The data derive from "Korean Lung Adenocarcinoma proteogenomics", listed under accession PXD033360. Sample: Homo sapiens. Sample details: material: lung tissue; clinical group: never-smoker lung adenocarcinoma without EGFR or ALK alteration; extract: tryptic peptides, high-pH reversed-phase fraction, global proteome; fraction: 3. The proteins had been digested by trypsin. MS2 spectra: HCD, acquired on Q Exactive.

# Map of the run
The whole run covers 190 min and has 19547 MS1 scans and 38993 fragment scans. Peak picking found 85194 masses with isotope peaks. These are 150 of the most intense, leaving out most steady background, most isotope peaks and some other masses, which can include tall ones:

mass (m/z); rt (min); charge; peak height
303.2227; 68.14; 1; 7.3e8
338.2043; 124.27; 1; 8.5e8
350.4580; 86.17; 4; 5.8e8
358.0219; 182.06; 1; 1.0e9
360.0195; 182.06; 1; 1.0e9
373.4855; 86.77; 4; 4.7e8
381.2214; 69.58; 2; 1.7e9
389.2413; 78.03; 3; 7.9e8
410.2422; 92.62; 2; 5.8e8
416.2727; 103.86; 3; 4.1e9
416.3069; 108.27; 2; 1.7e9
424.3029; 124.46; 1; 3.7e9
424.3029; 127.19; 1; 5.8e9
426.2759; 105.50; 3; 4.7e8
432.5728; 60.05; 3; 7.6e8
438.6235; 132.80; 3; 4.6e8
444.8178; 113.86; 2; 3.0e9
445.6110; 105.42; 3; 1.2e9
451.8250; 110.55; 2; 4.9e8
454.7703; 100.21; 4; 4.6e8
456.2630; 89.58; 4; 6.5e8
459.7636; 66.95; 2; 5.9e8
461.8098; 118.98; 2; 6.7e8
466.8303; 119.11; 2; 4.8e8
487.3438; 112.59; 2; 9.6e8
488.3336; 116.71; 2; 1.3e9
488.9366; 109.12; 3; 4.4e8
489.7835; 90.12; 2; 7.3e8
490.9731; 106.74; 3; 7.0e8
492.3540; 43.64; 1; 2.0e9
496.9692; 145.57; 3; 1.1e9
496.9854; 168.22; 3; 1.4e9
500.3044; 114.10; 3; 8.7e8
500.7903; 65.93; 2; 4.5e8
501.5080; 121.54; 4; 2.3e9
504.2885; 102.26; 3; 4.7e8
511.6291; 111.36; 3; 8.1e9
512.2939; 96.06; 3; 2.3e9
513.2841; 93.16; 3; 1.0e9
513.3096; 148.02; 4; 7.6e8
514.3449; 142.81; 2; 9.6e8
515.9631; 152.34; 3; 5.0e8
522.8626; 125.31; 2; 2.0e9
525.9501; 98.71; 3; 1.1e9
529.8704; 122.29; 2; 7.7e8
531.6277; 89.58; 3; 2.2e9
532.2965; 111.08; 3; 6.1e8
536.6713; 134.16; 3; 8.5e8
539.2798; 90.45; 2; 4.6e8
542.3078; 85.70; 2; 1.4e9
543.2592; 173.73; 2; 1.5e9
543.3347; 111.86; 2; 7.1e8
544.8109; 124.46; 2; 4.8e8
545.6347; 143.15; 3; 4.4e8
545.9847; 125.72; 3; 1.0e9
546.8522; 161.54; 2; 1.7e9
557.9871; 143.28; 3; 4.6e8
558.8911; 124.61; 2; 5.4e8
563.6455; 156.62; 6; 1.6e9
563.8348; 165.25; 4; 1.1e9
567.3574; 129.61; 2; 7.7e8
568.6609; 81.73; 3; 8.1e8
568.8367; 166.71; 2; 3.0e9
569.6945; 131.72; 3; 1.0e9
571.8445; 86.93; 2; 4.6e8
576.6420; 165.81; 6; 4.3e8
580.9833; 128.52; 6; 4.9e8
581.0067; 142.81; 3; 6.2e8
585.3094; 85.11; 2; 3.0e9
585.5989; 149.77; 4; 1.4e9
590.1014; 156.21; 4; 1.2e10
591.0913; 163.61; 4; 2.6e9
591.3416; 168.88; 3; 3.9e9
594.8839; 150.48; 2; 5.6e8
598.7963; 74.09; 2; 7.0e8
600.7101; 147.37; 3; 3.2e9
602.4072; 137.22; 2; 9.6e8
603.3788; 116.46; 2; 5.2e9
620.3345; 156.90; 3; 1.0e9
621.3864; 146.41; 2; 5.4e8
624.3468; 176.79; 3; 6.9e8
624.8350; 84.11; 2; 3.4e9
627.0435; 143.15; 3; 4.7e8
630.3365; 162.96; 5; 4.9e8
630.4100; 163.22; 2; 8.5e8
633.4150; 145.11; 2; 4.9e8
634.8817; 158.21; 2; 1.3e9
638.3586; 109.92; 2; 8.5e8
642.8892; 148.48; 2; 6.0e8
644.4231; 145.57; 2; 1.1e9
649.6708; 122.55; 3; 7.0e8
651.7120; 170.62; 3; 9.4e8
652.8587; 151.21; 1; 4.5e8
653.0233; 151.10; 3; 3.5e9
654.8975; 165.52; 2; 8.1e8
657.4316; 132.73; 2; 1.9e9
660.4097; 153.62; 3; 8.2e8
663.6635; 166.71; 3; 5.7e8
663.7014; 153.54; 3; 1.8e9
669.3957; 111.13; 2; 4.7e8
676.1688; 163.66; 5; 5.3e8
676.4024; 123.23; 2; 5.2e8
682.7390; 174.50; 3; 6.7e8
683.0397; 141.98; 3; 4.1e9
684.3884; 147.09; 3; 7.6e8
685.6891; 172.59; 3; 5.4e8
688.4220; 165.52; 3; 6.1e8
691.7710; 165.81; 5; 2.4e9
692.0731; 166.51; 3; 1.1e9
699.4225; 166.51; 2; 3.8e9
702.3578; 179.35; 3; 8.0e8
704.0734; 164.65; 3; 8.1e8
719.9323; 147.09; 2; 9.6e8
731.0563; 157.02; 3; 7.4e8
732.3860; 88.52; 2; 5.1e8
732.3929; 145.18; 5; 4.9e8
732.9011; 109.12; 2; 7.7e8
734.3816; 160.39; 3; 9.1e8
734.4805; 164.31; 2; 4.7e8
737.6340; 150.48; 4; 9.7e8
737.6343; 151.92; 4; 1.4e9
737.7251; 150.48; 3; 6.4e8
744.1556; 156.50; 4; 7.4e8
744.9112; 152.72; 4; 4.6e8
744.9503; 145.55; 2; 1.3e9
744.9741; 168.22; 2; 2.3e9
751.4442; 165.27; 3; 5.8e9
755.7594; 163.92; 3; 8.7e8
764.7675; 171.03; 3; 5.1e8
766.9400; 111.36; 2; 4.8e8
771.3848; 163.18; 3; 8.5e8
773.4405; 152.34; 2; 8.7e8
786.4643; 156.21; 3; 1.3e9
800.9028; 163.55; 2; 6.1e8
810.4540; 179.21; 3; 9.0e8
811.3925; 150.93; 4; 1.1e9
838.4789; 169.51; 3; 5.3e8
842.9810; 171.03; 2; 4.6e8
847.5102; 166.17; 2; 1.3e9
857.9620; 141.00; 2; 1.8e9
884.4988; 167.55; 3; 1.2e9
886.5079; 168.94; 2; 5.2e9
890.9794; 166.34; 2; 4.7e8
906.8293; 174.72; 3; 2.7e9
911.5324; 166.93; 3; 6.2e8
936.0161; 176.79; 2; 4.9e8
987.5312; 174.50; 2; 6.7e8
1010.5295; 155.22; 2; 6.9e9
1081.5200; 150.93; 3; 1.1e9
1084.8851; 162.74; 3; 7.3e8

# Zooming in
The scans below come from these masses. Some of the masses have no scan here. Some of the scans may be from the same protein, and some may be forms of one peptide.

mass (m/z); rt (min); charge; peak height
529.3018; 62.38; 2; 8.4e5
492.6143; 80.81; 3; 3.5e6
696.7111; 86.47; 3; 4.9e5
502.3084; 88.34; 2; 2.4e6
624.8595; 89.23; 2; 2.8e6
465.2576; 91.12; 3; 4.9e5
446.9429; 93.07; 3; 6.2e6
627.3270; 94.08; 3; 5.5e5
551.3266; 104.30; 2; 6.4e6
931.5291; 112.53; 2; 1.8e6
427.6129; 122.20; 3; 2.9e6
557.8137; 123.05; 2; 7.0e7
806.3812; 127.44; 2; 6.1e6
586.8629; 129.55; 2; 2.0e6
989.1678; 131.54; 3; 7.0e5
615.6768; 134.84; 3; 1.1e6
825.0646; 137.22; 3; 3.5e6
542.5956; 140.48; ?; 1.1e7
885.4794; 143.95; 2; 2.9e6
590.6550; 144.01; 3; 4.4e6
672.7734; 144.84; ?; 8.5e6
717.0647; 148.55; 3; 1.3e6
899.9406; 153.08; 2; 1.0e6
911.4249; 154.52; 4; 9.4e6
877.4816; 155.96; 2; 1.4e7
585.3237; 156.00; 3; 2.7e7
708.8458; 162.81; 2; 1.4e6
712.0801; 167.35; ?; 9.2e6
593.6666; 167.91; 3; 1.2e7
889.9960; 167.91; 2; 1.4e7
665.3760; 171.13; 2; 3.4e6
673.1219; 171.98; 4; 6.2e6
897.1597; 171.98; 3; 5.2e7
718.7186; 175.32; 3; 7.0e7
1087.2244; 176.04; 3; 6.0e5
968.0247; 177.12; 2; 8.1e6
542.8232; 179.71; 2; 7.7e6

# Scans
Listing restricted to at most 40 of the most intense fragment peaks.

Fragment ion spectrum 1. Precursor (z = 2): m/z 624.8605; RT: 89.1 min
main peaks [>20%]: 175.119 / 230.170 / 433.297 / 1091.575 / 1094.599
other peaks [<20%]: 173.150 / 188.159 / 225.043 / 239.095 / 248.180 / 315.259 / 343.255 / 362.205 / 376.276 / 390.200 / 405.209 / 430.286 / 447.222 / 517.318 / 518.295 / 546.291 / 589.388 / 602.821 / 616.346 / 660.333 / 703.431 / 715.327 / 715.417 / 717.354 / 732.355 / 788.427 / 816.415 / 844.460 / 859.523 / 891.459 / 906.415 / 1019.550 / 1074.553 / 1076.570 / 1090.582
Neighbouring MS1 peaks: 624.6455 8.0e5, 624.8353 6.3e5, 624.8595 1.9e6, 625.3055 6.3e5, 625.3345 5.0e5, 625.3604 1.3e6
Leading candidate: [TMT6plex]-C[Carbamidomethyl]GVNGVGK[TMT6plex]
Probability: 99%
Alternatives: none close
Source protein: Signal recognition particle receptor subunit alpha (SRPRA, P08240)
Marked peaks:
230.17 → intact tag
433.30 → y2
390.20 → b1
362.21 → a1
376.28 → y1
717.35 → b5
616.35 → precursor-NH3++
447.22 → b2
859.52 → y7
589.39 → y4
518.30 → a3
546.29 → b3
660.33 → b4
703.43 → y5
816.42 → b6
788.43 → a6

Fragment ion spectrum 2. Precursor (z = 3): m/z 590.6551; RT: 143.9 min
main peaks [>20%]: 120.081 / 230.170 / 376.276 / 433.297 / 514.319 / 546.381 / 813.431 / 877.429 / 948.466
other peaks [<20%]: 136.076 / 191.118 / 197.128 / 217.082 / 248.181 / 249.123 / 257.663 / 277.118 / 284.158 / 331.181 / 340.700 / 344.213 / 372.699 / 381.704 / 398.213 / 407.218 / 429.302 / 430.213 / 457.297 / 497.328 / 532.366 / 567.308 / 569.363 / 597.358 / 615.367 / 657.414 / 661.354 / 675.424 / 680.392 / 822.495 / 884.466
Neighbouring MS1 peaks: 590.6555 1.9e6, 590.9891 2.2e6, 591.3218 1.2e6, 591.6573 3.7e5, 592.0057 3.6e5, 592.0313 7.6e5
Leading candidate: [TMT6plex]-NLGM[Oxidation]TDAFELGK[TMT6plex]
Probability: 99%
Alternatives: none close
Source protein: Serpin B6 (SERPINB6, P35237)
Marked peaks:
433.30 → y2
120.08 → immonium F
514.32 → b3
546.38 → y3
230.17 → intact tag
813.43 → b6-CH4SO
376.28 → y1
948.47 → b7
877.43 → b6
675.42 → y4
661.35 → b4
457.30 → b2
344.21 → b1
884.47 → b7-CH4SO
277.12 → internal FE
822.50 → y5
217.08 → internal TD
249.12 → internal FE-CO
597.36 → b4-CH4SO
657.41 → y4-H2O
429.30 → a2

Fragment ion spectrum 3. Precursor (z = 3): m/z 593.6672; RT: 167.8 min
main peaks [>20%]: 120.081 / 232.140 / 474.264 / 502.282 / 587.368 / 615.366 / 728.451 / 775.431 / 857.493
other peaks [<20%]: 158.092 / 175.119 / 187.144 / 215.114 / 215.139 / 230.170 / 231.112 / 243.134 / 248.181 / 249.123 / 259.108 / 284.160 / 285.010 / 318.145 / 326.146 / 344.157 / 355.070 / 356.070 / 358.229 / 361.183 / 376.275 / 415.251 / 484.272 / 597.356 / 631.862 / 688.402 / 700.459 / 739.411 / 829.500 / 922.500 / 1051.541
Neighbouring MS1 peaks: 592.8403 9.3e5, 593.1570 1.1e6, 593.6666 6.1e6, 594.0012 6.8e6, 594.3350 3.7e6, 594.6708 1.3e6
Leading candidate: [TMT6plex]-QGSLIEFSTILEGR
Probability: 99%
Alternatives: none close
Source protein: Wolframin (WFS1, O76024)
Marked peaks:
615.37 → b4
502.28 → b3
120.08 → immonium F
857.49 → b6
728.45 → b5
474.26 → y4
232.14 → y2
775.43 → y7
587.37 → a4
688.40 → y6
361.18 → y3
922.50 → y8
484.27 → b3-H2O
230.17 → intact tag
175.12 → y1
415.25 → b2
358.23 → b1
158.09 → y1-NH3
215.14 → internal TI
597.36 → b4-H2O
243.13 → internal IE
1051.54 → y9
829.50 → a6
187.14 → internal TI-CO
700.46 → a5
215.11 → y2-NH3
344.16 → y3-NH3

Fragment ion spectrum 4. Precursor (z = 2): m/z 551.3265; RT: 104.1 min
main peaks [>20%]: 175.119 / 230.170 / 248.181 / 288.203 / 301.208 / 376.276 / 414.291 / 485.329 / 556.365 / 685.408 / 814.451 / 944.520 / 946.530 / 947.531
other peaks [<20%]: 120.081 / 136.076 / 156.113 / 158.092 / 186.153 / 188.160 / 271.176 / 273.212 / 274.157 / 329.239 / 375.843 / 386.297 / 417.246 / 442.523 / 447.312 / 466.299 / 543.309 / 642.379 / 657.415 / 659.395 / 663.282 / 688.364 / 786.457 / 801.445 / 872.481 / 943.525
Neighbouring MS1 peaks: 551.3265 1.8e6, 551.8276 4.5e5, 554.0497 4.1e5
Leading candidate: [TMT6plex]-ALAAEEIR
Probability: 99%
Alternatives: none close
Source protein: ATPase WRNIP1 (WRNIP1, Q96S55)
Marked peaks:
230.17 → intact tag
288.20 → y2
175.12 → y1
685.41 → b5
556.37 → b4
814.45 → b6
485.33 → b3
301.21 → b1
414.29 → b2
273.21 → a1
801.45 → y7
158.09 → y1-NH3
271.18 → y2-NH3
688.36 → y6
417.25 → y3
786.46 → a6
657.42 → a5
386.30 → a2

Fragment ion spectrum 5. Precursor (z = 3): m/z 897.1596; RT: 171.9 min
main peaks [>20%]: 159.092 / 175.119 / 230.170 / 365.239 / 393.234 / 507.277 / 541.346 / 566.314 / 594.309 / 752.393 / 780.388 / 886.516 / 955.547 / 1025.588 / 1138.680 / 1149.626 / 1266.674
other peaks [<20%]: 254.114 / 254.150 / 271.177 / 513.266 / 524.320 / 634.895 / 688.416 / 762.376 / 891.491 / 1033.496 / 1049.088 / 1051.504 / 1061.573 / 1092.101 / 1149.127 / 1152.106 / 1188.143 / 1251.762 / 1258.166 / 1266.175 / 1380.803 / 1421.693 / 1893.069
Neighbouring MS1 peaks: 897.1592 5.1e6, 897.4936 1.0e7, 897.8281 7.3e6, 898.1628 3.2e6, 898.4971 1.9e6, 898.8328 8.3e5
Leading candidate: [TMT6plex]-YNSWPSSLQELLRPTFPGVIR
Probability: 99%
Alternatives: none close
Source protein: UDP-glucose:glycoprotein glucosyltransferase 1 (UGGT1, Q9NYU2)
Marked peaks:
886.52 → y8
230.17 → intact tag
780.39 → b4
175.12 → y1
594.31 → b3
955.55 → y17++
393.23 → b1
752.39 → a4
507.28 → b2
1149.63 → y20++ M+1
541.35 → y5
566.31 → a3
365.24 → a1
159.09 → immonium W
1025.59 → y9-NH3
1138.68 → y10-NH3
634.90 → y11++
1152.11 → b18++
1051.50 → b7
1149.13 → y20++
254.15 → internal PGV
1893.07 → y17-NH3
1092.10 → y19++
271.18 → y5++
524.32 → y5-NH3
891.49 → precursor-NH3+++
762.38 → b4-H2O
1421.69 → b10
1380.80 → y12-NH3
688.42 → y6
1033.50 → b7-H2O
1251.76 → y11-NH3
513.27 → internal PSSLQ

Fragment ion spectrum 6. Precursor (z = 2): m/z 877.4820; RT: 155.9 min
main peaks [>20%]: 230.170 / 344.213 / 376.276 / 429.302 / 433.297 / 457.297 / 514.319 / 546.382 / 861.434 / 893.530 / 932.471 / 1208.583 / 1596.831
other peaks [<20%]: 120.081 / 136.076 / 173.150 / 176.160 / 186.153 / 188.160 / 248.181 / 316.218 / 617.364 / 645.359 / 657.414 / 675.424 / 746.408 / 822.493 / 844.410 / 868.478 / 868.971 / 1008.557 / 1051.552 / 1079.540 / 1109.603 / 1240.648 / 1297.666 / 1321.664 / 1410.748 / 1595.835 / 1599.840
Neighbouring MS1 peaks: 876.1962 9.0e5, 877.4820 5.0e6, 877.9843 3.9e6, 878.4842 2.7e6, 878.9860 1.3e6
Against scan 2, the neutral mass is about 15.99 Da lighter. The peaks in common include that scan's b1, b2, b3, y1, y2, y3, y4 and y5. Moved by the same mass: scan 2's b4 to 645.36, b6 to 861.43, b7 to 932.47.
Leading candidate: [TMT6plex]-NLGMTDAFELGK[TMT6plex]
Probability: 99%
Alternatives: none close
Source protein: Serpin B6 (SERPINB6, P35237)
Marked peaks:
230.17 → intact tag
344.21 → b1
861.43 → b6
433.30 → y2
546.38 → y3
514.32 → b3
893.53 → y6
457.30 → b2
376.28 → y1
1208.58 → b9
932.47 → b7
429.30 → a2
645.36 → b4
675.42 → y4
316.22 → a1
1297.67 → y10
822.49 → y5
1079.54 → b8
868.97 → precursor-NH3++
617.36 → a4
1109.60 → y8
1008.56 → y7
1410.75 → y11
746.41 → b5
1321.66 → b10
120.08 → immonium F
1051.55 → a8
868.48 → precursor-H2O++
1240.65 → y9
657.41 → y4-H2O
844.41 → b6-NH3

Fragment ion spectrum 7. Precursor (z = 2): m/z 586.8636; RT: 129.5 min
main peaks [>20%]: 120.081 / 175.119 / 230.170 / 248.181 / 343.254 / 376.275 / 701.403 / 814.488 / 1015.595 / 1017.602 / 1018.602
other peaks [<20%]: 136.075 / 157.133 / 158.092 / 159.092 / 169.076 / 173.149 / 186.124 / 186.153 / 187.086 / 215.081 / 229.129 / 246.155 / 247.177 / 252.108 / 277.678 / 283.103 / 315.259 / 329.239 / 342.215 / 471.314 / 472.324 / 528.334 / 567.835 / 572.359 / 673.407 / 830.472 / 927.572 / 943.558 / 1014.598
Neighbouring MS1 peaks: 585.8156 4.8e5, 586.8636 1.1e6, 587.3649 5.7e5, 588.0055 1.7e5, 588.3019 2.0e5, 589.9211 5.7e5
Leading candidate: [TMT6plex]-LQTELLAR
Probability: 99%
Alternatives: none close
Source protein: D-aspartate oxidase (DDO, Q99489)
Marked peaks:
230.17 → intact tag
175.12 → y1
701.40 → b4
814.49 → b5
343.25 → b1
315.26 → a1
472.32 → y4
471.31 → b2
927.57 → b6
572.36 → b3
158.09 → y1-NH3
830.47 → y7
673.41 → a4
229.13 → y2-NH3
246.16 → y2
342.22 → y3-NH3

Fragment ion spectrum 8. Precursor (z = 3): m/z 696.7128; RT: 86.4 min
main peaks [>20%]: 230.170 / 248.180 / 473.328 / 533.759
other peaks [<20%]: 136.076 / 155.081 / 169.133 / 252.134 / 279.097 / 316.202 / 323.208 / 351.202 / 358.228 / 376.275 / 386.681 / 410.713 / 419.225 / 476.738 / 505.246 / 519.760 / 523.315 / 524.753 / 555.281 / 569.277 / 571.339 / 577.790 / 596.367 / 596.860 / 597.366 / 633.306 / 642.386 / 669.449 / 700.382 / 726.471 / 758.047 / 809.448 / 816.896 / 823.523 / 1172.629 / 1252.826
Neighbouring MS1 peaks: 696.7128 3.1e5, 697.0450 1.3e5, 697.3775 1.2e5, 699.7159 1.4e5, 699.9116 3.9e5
Leading candidate: [TMT6plex]-QVNEHDGGAQPGPVPK[TMT6plex]
Probability: 99%
Alternatives: none close
Source protein: Wolframin (WFS1, O76024)
Marked peaks:
473.33 → y2
533.76 → b8++
230.17 → intact tag
505.25 → b7++
476.74 → b6++
700.38 → b4
376.28 → y1
823.52 → y6
419.23 → b5++
569.28 → b9++
669.45 → y4
633.31 → b10++
571.34 → b3
155.08 → internal PG
726.47 → y5
351.20 → internal PGPV
524.75 → b8-H2O++
358.23 → b1
410.71 → b5-NH3++
252.13 → internal PGP

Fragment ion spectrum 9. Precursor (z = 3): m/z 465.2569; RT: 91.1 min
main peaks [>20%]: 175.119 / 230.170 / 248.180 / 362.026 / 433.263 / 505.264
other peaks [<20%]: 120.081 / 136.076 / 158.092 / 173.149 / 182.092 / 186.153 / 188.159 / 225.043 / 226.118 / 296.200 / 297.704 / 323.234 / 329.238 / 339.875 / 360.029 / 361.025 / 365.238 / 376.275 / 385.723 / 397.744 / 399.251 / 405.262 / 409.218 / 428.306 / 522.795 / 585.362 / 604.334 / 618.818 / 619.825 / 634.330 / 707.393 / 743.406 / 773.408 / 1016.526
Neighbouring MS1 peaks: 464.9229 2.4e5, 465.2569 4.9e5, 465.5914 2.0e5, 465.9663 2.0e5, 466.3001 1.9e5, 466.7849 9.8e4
Leading candidate: [TMT6plex]-MSGVRPQSFR
Probability: 99%
Alternatives: none close
Source protein: Prolyl 3-hydroxylase 3 (P3H3, Q8IVL6)
Marked peaks:
230.17 → intact tag
175.12 → y1
505.26 → b3
634.33 → y5
120.08 → immonium F
158.09 → y1-NH3
743.41 → b5-NH3
604.33 → b4
1016.53 → y9-NH3
409.22 → y3
773.41 → y6-NH3

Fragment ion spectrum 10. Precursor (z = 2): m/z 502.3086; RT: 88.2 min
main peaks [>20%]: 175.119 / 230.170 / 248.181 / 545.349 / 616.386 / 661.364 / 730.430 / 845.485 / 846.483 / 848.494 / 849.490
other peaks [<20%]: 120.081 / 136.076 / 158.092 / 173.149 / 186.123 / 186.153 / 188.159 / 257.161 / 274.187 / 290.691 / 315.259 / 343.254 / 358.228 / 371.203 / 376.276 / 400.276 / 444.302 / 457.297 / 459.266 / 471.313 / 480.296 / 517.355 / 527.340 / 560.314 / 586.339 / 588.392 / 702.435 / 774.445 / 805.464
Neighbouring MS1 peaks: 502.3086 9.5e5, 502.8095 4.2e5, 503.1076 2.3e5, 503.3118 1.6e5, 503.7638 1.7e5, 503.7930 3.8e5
Leading candidate: [TMT6plex]-LTTANVR
Probability: 99%
Alternatives: none close
Source protein: RNA-binding protein 6 (RBM6, P78332)
Marked peaks:
230.17 → intact tag
175.12 → y1
730.43 → b5
661.36 → y6
545.35 → b3
616.39 → b4
343.25 → b1
158.09 → y1-NH3
315.26 → a1
444.30 → b2
274.19 → y2
527.34 → b3-H2O
560.31 → y5
257.16 → y2-NH3
702.44 → a5
371.20 → y3-NH3
588.39 → a4
459.27 → y4
517.36 → a3

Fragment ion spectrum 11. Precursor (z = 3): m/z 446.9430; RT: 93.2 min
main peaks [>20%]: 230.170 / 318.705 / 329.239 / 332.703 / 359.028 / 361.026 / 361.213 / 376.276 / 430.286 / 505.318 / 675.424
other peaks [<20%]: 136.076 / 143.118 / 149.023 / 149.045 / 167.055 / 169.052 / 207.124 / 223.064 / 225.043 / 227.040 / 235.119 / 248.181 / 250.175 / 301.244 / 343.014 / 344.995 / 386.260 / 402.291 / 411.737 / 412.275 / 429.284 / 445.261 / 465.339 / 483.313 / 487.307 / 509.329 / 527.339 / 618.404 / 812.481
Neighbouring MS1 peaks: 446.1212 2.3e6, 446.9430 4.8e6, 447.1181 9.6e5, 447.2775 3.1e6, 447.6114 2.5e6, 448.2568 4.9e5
Leading candidate: [TMT6plex]-VTPHGLEK[TMT6plex]
Probability: 99%
Alternatives: none close
Source protein: Partitioning defective 6 homolog beta (PARD6B, Q9BYG5) (or a close relative)
Marked peaks:
430.29 → b2
675.42 → y4
230.17 → intact tag
376.28 → y1
505.32 → y2
332.70 → b4++
361.21 → b5++
329.24 → b1
412.28 → b2-H2O
618.40 → y3
301.24 → a1
509.33 → b3-H2O
527.34 → b3
402.29 → a2
487.31 → y2-H2O
812.48 → y5
235.12 → internal PH
207.12 → internal PH-CO

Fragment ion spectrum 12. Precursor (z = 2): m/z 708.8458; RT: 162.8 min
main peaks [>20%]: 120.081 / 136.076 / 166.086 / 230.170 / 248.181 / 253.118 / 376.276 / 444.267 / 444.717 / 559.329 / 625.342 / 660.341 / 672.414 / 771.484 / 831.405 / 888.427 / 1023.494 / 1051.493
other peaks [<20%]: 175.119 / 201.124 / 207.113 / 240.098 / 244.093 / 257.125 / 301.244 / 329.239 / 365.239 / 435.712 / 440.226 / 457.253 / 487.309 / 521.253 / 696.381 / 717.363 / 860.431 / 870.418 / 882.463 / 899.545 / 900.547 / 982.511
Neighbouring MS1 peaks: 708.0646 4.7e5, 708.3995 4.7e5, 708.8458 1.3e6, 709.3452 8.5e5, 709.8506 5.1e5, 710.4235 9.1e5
Leading candidate: [TMT6plex]-VDTDGNGYISF
Probability: 99%
Alternatives: none close
Source protein: Plastin-2 (LCP1, P13796)
Marked peaks:
888.43 → b7
136.08 → immonium Y
230.17 → intact tag
1023.49 → a8
660.34 → b4
1051.49 → b8
444.27 → b2
120.08 → immonium F
166.09 → y1
253.12 → y2
831.41 → b6
329.24 → b1
717.36 → b5
201.12 → internal IS
301.24 → a1
870.42 → b7-H2O
860.43 → a7

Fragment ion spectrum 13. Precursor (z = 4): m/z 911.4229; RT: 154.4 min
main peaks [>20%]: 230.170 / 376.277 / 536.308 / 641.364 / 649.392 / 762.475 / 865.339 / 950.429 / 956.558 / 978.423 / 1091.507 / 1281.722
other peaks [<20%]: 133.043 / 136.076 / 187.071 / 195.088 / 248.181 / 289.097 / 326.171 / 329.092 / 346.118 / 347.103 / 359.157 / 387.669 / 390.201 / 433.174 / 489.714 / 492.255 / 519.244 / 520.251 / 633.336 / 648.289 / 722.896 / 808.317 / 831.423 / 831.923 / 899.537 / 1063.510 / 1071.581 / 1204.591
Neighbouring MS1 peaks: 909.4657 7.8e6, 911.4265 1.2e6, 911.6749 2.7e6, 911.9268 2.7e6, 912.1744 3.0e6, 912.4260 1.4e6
Leading candidate: [TMT6plex]-C[Carbamidomethyl]EEC[Carbamidomethyl]GLLLSSEGEC[Carbamidomethyl]QGC[Carbamidomethyl]YPLDGHILC[Carbamidomethyl]K[TMT6plex]
Probability: 99%
Alternatives: none close
Source protein: Thyroid receptor-interacting protein 6 (TRIP6, Q15654)
Marked peaks:
978.42 → b6
865.34 → b5
649.39 → y3
1091.51 → b7
536.31 → y2
1281.72 → y9
762.48 → y4
956.56 → y6
376.28 → y1
641.36 → y9++
950.43 → a6
230.17 → intact tag
520.25 → internal PLDGH
519.24 → b2
648.29 → b3
346.12 → internal C[Carbamidomethyl]QG
1204.59 → b8
289.10 → internal C[Carbamidomethyl]Q
1071.58 → y7
329.09 → internal EC[Carbamidomethyl]G-H2O
133.04 → immonium C(cam)
808.32 → b4
722.90 → y10++
390.20 → b1
899.54 → y5
831.92 → y12++ M+1
136.08 → immonium Y
831.42 → y12++
326.17 → internal PLD
633.34 → internal PLDGHI
195.09 → internal GH
187.07 → internal EG
347.10 → internal EC[Carbamidomethyl]G
1063.51 → a7

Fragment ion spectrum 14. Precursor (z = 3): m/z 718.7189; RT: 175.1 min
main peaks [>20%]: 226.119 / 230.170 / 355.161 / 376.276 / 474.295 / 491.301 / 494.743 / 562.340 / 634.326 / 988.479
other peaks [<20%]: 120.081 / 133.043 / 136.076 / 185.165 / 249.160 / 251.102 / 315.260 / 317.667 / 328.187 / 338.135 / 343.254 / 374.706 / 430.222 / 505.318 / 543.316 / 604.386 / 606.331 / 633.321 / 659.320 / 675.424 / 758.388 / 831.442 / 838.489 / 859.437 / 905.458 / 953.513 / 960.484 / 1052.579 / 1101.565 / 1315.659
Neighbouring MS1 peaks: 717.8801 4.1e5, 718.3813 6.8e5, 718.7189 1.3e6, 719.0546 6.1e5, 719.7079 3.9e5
Leading candidate: unidentified

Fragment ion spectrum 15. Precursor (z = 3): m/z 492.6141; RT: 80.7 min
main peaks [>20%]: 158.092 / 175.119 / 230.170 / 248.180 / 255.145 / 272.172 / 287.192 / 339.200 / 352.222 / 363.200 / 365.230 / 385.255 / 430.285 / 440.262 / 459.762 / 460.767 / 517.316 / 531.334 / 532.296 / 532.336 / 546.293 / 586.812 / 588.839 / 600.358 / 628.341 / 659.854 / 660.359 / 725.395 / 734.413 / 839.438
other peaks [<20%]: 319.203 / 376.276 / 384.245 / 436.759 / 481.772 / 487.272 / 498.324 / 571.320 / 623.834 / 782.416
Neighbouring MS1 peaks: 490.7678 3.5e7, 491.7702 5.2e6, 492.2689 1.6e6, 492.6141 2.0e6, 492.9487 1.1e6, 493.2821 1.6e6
Leading candidate: [TMT6plex]-GPPRGGPGGELPR
Probability: 99%
Alternatives: none close
Source protein: Eukaryotic translation initiation factor 4 gamma 1 (EIF4G1, Q04637)
Marked peaks:
546.29 → b10++
230.17 → intact tag
287.19 → b1
255.15 → y2-NH3
628.34 → y6
175.12 → y1
839.44 → y9
385.26 → y3
734.41 → b6-NH3
725.40 → y7
363.20 → y7++
272.17 → y2
339.20 → b5-NH3++
586.81 → y12-NH3++
158.09 → y1-NH3
481.77 → b9++
571.32 → y5
319.20 → b4++
384.25 → b2
782.42 → y8

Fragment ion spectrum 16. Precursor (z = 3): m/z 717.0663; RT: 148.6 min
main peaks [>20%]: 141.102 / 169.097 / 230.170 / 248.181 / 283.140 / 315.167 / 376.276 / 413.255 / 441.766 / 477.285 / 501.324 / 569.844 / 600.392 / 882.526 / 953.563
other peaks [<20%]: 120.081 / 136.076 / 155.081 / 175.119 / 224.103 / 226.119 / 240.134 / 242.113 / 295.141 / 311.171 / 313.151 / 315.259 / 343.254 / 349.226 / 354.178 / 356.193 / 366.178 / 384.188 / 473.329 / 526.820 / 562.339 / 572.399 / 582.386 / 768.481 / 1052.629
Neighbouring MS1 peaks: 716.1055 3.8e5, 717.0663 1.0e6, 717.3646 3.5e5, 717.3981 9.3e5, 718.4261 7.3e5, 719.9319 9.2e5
Leading candidate: [TMT6plex]-LASVPAGGAVAVSAAPGSAAPAAG
Probability: 90%
Alternatives: none close
Source protein: Large ribosomal subunit protein P2 (RPLP2, P05387)
Marked peaks:
600.39 → b4
230.17 → intact tag
953.56 → b9
315.17 → y4
882.53 → b8
501.32 → b3
283.14 → internal PAGG
384.19 → internal PGSAA
582.39 → b4-H2O
240.13 → internal AAP
242.11 → internal PGS
313.15 → internal APGS
343.25 → b1
572.40 → a4
226.12 → internal PAG
354.18 → internal PAGGA
224.10 → internal PGS-H2O
1052.63 → b10
311.17 → internal AAPA
768.48 → b6
315.26 → a1
473.33 → a3

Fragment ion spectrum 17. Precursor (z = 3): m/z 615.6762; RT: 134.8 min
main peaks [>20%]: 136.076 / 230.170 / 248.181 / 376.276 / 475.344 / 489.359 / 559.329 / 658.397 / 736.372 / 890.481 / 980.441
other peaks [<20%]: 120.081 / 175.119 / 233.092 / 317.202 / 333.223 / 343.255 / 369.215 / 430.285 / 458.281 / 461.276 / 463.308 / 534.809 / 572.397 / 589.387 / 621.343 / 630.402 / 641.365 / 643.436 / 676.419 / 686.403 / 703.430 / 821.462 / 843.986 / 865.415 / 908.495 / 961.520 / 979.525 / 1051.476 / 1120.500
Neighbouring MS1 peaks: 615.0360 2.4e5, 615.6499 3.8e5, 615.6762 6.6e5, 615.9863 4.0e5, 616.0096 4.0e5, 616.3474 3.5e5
Leading candidate: [TMT6plex]-SIEVYSAYNNVK[TMT6plex]
Probability: 99%
Alternatives: none close
Source protein: ATPase WRNIP1 (WRNIP1, Q96S55)
Marked peaks:
376.28 → y1
136.08 → immonium Y
230.17 → intact tag
658.40 → b4
559.33 → b3
890.48 → b6-H2O
475.34 → y2
908.50 → b6
821.46 → b5
589.39 → y3
703.43 → y4
430.29 → b2
979.53 → b7
630.40 → a4
686.40 → y4-NH3
317.20 → b1
961.52 → b7-H2O

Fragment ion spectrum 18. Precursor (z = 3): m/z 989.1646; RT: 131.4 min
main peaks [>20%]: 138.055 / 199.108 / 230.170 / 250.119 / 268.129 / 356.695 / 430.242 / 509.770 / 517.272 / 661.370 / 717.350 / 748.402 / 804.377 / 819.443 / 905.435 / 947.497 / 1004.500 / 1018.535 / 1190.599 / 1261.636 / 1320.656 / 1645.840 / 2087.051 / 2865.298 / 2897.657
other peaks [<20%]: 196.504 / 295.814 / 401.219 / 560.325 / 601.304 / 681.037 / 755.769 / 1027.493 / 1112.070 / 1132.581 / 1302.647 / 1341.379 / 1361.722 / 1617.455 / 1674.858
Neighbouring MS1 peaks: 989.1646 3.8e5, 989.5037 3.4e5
Leading candidate: [TMT6plex]-GTTATSAQANSTPTSVASVVTSAESPASR
Probability: 99%
Alternatives: none close
Source protein: Transcriptional repressor p66-alpha (GATAD2A, Q86YP4)
Marked peaks:
1004.50 → y10
1320.66 → b12
1645.84 → y17
748.40 → b6
947.50 → b8
717.35 → y7
1190.60 → y12
905.44 → y9
517.27 → y5
1261.64 → y13
430.24 → y4
661.37 → b5
819.44 → b7
1018.54 → b9
804.38 → y8
199.11 → internal TP
230.17 → intact tag
1132.58 → b10
1302.65 → b12-H2O
560.33 → b4

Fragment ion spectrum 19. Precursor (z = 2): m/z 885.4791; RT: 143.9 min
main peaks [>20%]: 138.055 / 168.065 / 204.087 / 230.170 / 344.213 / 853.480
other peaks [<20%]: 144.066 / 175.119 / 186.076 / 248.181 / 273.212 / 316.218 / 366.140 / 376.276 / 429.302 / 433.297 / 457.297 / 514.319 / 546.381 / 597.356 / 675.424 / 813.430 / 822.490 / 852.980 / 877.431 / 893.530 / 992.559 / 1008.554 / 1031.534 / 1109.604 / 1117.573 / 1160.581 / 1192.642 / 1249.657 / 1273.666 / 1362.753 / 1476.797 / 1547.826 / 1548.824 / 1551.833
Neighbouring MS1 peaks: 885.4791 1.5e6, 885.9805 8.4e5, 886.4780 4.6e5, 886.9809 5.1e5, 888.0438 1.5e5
The same neutral mass as scan 2, at another charge and at about the same time. Recurring here: that scan's b2, b3, b6, y1, y2, y3, y4 and y5.
Leading candidate: [TMT6plex]-NLGM[Oxidation]TDAFELGK[TMT6plex]
Probability: 99%
Alternatives: none close
Source protein: Serpin B6 (SERPINB6, P35237)
Marked peaks:
853.48 → precursor-CH4SO++
230.17 → intact tag
344.21 → b1
433.30 → y2
813.43 → b6-CH4SO
546.38 → y3
893.53 → y6
429.30 → a2
316.22 → a1
457.30 → b2
514.32 → b3
1249.66 → y10-CH4SO
1008.55 → y7
376.28 → y1
675.42 → y4
1160.58 → b9-CH4SO
822.49 → y5
1109.60 → y8
1362.75 → y11-CH4SO
597.36 → b4-CH4SO
1031.53 → b8-CH4SO
1192.64 → y9-CH4SO
1273.67 → b10-CH4SO
877.43 → b6

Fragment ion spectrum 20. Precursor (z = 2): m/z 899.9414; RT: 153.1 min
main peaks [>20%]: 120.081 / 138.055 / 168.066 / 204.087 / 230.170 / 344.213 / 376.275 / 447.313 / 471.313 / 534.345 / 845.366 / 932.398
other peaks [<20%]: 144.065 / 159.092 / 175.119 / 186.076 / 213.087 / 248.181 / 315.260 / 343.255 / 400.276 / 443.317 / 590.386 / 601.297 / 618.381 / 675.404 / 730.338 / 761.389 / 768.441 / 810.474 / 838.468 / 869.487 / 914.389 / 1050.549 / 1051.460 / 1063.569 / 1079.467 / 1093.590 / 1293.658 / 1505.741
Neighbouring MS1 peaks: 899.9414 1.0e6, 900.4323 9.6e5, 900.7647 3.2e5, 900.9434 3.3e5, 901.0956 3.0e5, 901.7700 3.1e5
Leading candidate: no peptide assigned

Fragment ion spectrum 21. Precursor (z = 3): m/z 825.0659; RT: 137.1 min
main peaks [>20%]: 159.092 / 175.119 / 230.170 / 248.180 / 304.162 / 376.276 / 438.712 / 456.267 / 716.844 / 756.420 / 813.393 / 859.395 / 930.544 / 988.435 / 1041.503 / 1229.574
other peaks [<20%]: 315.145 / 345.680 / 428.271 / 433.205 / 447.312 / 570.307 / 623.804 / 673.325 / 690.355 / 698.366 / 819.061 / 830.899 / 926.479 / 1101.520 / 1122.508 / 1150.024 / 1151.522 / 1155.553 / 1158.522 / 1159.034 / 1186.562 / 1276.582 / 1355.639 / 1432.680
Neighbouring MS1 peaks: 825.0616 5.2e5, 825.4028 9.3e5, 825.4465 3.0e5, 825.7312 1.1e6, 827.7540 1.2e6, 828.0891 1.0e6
Leading candidate: [TMT6plex]-PENQDIDWGALEGETREER
Probability: 99%
Alternatives: none close
Source protein: Plastin-2 (LCP1, P13796)
Marked peaks:
1041.50 → b7
813.39 → b5
230.17 → intact tag
716.84 → y12++
159.09 → immonium W
304.16 → y2
175.12 → y1
438.71 → y7++
456.27 → b2
859.40 → y7-NH3
1229.57 → y11-NH3
988.44 → y8-NH3
345.68 → y5++
570.31 → b3
1101.52 → y9-NH3
830.90 → y14++
926.48 → b6
1355.64 → b10
673.33 → y5-NH3
623.80 → y11++
698.37 → b4
433.21 → y3
315.15 → internal WGA
819.06 → precursor-H2O+++
428.27 → a2
690.36 → y5
1432.68 → y12

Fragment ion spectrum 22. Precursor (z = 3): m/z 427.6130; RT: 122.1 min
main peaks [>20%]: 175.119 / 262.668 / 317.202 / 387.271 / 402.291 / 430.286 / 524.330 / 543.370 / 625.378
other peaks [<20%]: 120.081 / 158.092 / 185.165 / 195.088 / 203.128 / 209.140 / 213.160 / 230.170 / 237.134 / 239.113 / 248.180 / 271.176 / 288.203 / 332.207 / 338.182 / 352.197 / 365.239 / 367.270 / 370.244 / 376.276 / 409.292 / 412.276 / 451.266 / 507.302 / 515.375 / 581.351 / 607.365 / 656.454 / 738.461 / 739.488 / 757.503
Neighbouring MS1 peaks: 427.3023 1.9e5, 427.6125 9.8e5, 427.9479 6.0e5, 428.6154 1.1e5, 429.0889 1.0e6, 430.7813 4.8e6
Leading candidate: [TMT6plex]-SIILTHVIR
Probability: 99%
Alternatives: none close
Source protein: Engulfment and cell motility protein 1 (ELMO1, Q92556)
Marked peaks:
430.29 → b2
543.37 → b3
317.20 → b1
387.27 → y3
175.12 → y1
524.33 → y4
625.38 → y5
402.29 → a2
262.67 → y4++
656.45 → b4
288.20 → y2
230.17 → intact tag
239.11 → internal TH
515.38 → a3
237.13 → internal HV
209.14 → internal HV-CO
738.46 → y6
338.18 → internal THV
412.28 → b2-H2O
185.17 → internal VI-CO
271.18 → y2-NH3
739.49 → b5-H2O
158.09 → y1-NH3
507.30 → y4-NH3
757.50 → b5
370.24 → y3-NH3
451.27 → internal LTHV
352.20 → internal LTH
213.16 → internal VI
607.37 → y5-H2O

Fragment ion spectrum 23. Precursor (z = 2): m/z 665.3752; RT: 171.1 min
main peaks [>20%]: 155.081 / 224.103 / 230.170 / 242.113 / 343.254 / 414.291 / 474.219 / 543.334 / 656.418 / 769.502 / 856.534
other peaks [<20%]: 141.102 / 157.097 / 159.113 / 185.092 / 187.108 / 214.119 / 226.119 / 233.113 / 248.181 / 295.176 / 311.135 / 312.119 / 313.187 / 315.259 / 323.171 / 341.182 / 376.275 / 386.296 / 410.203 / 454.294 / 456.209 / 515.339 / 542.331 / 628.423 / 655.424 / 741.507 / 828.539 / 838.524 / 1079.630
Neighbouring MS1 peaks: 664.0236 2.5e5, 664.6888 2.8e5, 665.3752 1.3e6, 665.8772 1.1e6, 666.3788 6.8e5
Leading candidate: [TMT6plex]-IAELLSPGSVD
Probability: 99%
Alternatives: none close
Source protein: Serpin B6 (SERPINB6, P35237)
Marked peaks:
656.42 → b4
543.33 → b3
769.50 → b5
224.10 → internal SPG-H2O
242.11 → internal SPG
856.53 → b6
230.17 → intact tag
343.25 → b1
155.08 → internal PG
474.22 → y5
414.29 → b2
838.52 → b6-H2O
315.26 → a1
159.11 → internal SV-CO
628.42 → a4
341.18 → internal PGSV
515.34 → a3
828.54 → a6
233.11 → y2
187.11 → internal SV
741.51 → a5
1079.63 → b9-H2O
185.09 → internal SP
157.10 → internal SP-CO
456.21 → y5-H2O
386.30 → a2

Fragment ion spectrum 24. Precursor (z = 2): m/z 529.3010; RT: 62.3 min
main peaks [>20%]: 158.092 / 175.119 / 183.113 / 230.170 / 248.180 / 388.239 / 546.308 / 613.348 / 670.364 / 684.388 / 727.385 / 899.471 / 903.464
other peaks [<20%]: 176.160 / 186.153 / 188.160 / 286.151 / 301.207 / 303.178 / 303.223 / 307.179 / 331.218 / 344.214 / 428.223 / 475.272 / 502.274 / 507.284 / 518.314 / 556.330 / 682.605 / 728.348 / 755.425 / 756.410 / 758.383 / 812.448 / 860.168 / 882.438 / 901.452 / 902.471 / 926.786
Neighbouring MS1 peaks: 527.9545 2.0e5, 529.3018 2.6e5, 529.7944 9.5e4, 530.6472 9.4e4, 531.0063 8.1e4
Leading candidate: [TMT6plex]-TGPAGAAGAR
Probability: 99%
Alternatives: none close
Source protein: Collagen alpha-1(II) chain (COL2A1, P02458)
Marked peaks:
230.17 → intact tag
175.12 → y1
158.09 → y1-NH3
684.39 → b6
727.39 → y9
670.36 → y8
613.35 → b5
388.24 → b2
331.22 → b1
286.15 → y3-NH3
755.43 → b7
812.45 → b8
428.22 → y5-NH3
303.22 → a1
556.33 → b4
303.18 → y3
502.27 → y6

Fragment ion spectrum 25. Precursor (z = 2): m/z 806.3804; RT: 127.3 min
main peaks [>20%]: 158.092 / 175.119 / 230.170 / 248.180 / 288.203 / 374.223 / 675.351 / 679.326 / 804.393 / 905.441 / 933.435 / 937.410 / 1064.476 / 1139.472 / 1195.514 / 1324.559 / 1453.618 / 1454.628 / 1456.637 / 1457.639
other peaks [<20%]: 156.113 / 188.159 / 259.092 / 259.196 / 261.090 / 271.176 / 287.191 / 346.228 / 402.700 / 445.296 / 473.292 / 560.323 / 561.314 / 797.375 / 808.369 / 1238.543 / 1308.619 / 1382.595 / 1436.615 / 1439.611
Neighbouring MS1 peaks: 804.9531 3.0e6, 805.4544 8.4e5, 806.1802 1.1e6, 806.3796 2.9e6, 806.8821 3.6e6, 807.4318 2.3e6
Leading candidate: [TMT6plex]-GSVSDEEMMELR
Probability: 99%
Alternatives: none close
Source protein: Plastin-2 (LCP1, P13796)
Marked peaks:
288.20 → y2
933.44 → b7
175.12 → y1
675.35 → b5
230.17 → intact tag
937.41 → y7
1064.48 → b8
804.39 → b6
679.33 → y5
374.22 → b2
158.09 → y1-NH3
1324.56 → b10
1195.51 → b9
905.44 → a7
1139.47 → y9
271.18 → y2-NH3
287.19 → b1
808.37 → y6
445.30 → a3
346.23 → a2
473.29 → b3
560.32 → b4
261.09 → internal EM
1238.54 → y10
259.20 → a1
797.38 → precursor-H2O++
259.09 → internal EE

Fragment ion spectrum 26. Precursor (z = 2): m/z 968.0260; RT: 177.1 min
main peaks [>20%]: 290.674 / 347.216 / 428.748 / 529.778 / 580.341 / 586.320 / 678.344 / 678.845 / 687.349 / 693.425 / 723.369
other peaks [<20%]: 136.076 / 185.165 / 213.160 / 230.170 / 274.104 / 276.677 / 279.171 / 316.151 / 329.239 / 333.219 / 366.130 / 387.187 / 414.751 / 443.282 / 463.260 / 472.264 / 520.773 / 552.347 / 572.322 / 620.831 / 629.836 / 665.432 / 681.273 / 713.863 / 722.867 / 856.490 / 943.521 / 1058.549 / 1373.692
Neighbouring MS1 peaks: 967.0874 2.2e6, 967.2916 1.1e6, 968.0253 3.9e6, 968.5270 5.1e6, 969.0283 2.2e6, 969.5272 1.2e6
Leading candidate: [TMT6plex]-VNHLYSDLSDALVIF
Probability: 99%
Alternatives: none close
Source protein: Plastin-2 (LCP1, P13796)
Marked peaks:
529.78 → b7++
687.35 → b10++
580.34 → b3
693.43 → b4
723.37 → b11++ M+1
678.34 → b10-H2O++
678.85 → b10-H2O++ M+1
586.32 → b8++
722.87 → b11++
856.49 → b5
1058.55 → b7
620.83 → b9-H2O++
443.28 → b2
629.84 → b9++
520.77 → b7-H2O++
552.35 → a3
230.17 → intact tag
713.86 → b11-H2O++
1373.69 → b10
366.13 → internal YSD
185.17 → internal LV-CO
136.08 → immonium Y
316.15 → internal SDL
665.43 → a4
329.24 → b1
213.16 → internal LV
387.19 → internal LSDA
279.17 → y2
274.10 → internal SDA
943.52 → b6

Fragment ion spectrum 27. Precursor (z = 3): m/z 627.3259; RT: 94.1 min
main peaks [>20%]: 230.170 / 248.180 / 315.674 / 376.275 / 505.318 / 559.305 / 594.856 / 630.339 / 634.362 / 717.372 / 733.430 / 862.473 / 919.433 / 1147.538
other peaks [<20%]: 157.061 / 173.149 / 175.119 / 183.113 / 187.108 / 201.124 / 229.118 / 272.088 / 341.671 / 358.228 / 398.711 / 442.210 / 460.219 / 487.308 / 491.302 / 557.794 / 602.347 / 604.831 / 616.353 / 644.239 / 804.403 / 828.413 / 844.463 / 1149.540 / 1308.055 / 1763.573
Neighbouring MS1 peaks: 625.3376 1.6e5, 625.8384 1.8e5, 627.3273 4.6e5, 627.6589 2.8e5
Leading candidate: [TMT6plex]-QSNASSDVEVEEK[TMT6plex]
Probability: 99%
Alternatives: none close
Source protein: PC4 and SFRS1-interacting protein (PSIP1, O75475)
Marked peaks:
230.17 → intact tag
919.43 → b7
376.28 → y1
634.36 → y3
630.34 → b4
505.32 → y2
559.31 → b3
862.47 → y5
733.43 → y4
1147.54 → b9
717.37 → b5
804.40 → b6
229.12 → internal VE
358.23 → b1
201.12 → internal VE-CO
487.31 → y2-H2O
602.35 → a4
616.35 → y3-H2O
844.46 → y5-H2O

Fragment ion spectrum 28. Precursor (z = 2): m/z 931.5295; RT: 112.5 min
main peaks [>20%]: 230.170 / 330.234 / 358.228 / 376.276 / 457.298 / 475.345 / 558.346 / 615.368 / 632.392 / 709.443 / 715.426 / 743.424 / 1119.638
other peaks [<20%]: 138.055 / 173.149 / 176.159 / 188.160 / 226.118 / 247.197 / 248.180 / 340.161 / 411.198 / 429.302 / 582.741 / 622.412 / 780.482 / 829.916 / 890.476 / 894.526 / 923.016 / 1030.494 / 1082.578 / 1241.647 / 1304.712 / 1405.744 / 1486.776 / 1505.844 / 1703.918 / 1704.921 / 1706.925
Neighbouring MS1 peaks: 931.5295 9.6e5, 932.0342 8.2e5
Leading candidate: [TMT6plex]-QVTGQPQNASFVK[TMT6plex]
Probability: 99%
Alternatives: none close
Source protein: Torsin-1A-interacting protein 1 (TOR1AIP1, Q5JTV8)
Marked peaks:
743.42 → b5
358.23 → b1
230.17 → intact tag
376.28 → y1
1119.64 → y8
457.30 → b2
615.37 → b4
709.44 → y4
715.43 → a5
558.35 → b3
330.23 → a1
475.35 → y2
622.41 → y3
894.53 → y6
429.30 → a2
923.02 → precursor-NH3++
780.48 → y5
1304.71 → y10
411.20 → internal GQPQ
226.12 → internal QP
340.16 → internal PQN
1486.78 → b12
1082.58 → b8

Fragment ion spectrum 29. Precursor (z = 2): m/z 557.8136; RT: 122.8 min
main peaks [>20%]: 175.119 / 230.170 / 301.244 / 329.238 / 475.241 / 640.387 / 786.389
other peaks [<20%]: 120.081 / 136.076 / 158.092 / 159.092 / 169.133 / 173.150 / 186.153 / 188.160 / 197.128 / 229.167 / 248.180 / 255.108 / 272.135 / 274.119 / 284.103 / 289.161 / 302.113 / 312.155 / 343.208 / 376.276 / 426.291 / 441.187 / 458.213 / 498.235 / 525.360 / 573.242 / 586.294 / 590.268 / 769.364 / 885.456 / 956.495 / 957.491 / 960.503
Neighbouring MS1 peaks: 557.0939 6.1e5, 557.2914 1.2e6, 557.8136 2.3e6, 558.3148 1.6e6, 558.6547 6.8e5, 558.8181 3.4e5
Leading candidate: [TMT6plex]-VPVDWNR
Probability: 99%
Alternatives: none close
Source protein: Plastin-2 (LCP1, P13796)
Marked peaks:
230.17 → intact tag
475.24 → y3
329.24 → b1
301.24 → a1
786.39 → y6
640.39 → b4
175.12 → y1
312.16 → internal PVD
159.09 → immonium W
769.36 → y6-NH3
272.14 → y2-NH3
169.13 → internal PV-CO
458.21 → y3-NH3
158.09 → y1-NH3
525.36 → b3
289.16 → y2
197.13 → internal PV
590.27 → y4
274.12 → internal DW-CO
573.24 → y4-NH3
426.29 → b2
498.24 → internal PVDW
302.11 → internal DW

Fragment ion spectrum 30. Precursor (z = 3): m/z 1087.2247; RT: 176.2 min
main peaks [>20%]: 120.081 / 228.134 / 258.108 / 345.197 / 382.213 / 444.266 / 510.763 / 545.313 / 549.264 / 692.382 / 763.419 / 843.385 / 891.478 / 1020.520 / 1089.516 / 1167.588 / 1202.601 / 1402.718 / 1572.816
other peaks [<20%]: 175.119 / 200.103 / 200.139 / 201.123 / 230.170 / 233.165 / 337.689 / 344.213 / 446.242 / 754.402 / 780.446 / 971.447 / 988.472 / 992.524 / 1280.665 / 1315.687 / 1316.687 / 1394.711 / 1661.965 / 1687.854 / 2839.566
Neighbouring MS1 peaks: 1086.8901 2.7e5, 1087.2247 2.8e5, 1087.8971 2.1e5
Leading candidate: [TMT6plex]-DVTFAQEFINLDGISLLTQM[Oxidation]VESGTER with an M+1 precursor
Probability: 90%
Alternatives: none close
Source protein: Engulfment and cell motility protein 1 (ELMO1, Q92556)
Marked peaks:
1020.52 → b7
692.38 → b4
763.42 → b5
891.48 → b6
1167.59 → b8
120.08 → immonium F
1089.52 → y10-CH4SO
549.26 → y5
1402.72 → y13-CH4SO
545.31 → b3
1202.60 → y11-CH4SO
444.27 → b2
228.13 → internal IN
1572.82 → y15-CH4SO
258.11 → internal QE
345.20 → b1
1316.69 → y12-CH4SO M+1
1280.67 → b9
988.47 → y9-CH4SO
1687.85 → y16-CH4SO
1315.69 → y12-CH4SO
175.12 → y1
200.10 → internal AQ
201.12 → internal VT
992.52 → a7
200.14 → internal IN-CO
1394.71 → b10
230.17 → intact tag

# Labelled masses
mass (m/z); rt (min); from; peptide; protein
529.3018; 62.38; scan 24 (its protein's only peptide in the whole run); [TMT6plex]-TGPAGAAGAR; COL2A1 (rests on one peptide)
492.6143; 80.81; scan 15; [TMT6plex]-GPPRGGPGGELPR; EIF4G1
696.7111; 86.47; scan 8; [TMT6plex]-QVNEHDGGAQPGPVPK[TMT6plex]; WFS1
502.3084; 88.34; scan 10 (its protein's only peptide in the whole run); [TMT6plex]-LTTANVR; RBM6 (rests on one peptide)
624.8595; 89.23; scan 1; [TMT6plex]-C[Carbamidomethyl]GVNGVGK[TMT6plex]; SRPRA
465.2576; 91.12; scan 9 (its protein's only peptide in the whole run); [TMT6plex]-MSGVRPQSFR; P3H3 (rests on one peptide)
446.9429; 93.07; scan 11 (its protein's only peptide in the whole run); [TMT6plex]-VTPHGLEK[TMT6plex]; PARD6B (or a close relative) (rests on one peptide)
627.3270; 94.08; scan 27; [TMT6plex]-QSNASSDVEVEEK[TMT6plex]; PSIP1
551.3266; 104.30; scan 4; [TMT6plex]-ALAAEEIR; WRNIP1
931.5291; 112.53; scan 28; [TMT6plex]-QVTGQPQNASFVK[TMT6plex]; TOR1AIP1
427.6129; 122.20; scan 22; [TMT6plex]-SIILTHVIR; ELMO1
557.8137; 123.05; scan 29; [TMT6plex]-VPVDWNR; LCP1
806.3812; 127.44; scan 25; [TMT6plex]-GSVSDEEMMELR; LCP1
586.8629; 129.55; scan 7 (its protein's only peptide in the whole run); [TMT6plex]-LQTELLAR; DDO (rests on one peptide)
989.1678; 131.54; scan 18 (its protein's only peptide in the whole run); [TMT6plex]-GTTATSAQANSTPTSVASVVTSAESPASR; GATAD2A (rests on one peptide)
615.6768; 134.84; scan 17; [TMT6plex]-SIEVYSAYNNVK[TMT6plex]; WRNIP1
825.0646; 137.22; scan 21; [TMT6plex]-PENQDIDWGALEGETREER; LCP1
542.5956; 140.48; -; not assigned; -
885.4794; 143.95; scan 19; [TMT6plex]-NLGM[Oxidation]TDAFELGK[TMT6plex]; SERPINB6
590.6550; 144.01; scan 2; [TMT6plex]-NLGM[Oxidation]TDAFELGK[TMT6plex]; SERPINB6
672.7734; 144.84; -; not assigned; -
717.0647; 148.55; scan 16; [TMT6plex]-LASVPAGGAVAVSAAPGSAAPAAG; RPLP2
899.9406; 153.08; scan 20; not assigned; -
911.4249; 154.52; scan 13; [TMT6plex]-C[Carbamidomethyl]EEC[Carbamidomethyl]GLLLSSEGEC[Carbamidomethyl]QGC[Carbamidomethyl]YPLDGHILC[Carbamidomethyl]K[TMT6plex]; TRIP6
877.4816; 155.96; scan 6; [TMT6plex]-NLGMTDAFELGK[TMT6plex]; SERPINB6
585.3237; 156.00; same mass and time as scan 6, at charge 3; [TMT6plex]-NLGMTDAFELGK[TMT6plex]; SERPINB6
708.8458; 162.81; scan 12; [TMT6plex]-VDTDGNGYISF; LCP1
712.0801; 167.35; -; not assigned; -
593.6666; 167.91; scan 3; [TMT6plex]-QGSLIEFSTILEGR; WFS1
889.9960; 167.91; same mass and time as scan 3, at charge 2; [TMT6plex]-QGSLIEFSTILEGR; WFS1
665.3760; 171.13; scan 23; [TMT6plex]-IAELLSPGSVD; SERPINB6
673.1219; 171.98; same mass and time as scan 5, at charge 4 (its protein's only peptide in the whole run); [TMT6plex]-YNSWPSSLQELLRPTFPGVIR; UGGT1 (rests on one peptide)
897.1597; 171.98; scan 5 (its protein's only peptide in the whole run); [TMT6plex]-YNSWPSSLQELLRPTFPGVIR; UGGT1 (rests on one peptide)
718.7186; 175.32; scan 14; not assigned; -
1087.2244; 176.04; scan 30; [TMT6plex]-DVTFAQEFINLDGISLLTQM[Oxidation]VESGTER with an M+1 precursor; ELMO1
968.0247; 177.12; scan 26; [TMT6plex]-VNHLYSDLSDALVIF; LCP1
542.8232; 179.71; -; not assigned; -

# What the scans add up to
- Scans 2, 6, 19 and 23: 2 peptides of Serpin B6 (SERPINB6, P35237). These scans cover residues 146-156 and 288-299 of its 376 residues.
- Scans 3 and 8: 2 peptides of Wolframin (WFS1, O76024). These scans cover residues 206-221 and 819-832 of its 890 residues.
- Scans 4 and 17: 2 peptides of ATPase WRNIP1 (WRNIP1, Q96S55). These scans cover residues 212-219 and 590-601 of its 665 residues.
- Scans 12, 21, 25, 26 and 29: 5 peptides of Plastin-2 (LCP1, P13796). These scans cover residues 4-15, 21-31, 380-398, 413-427 and 435-441 of its 627 residues.
- Scans 22 and 30: 2 peptides of Engulfment and cell motility protein 1 (ELMO1, Q92556). These scans cover residues 113-139 and 273-281 of its 727 residues.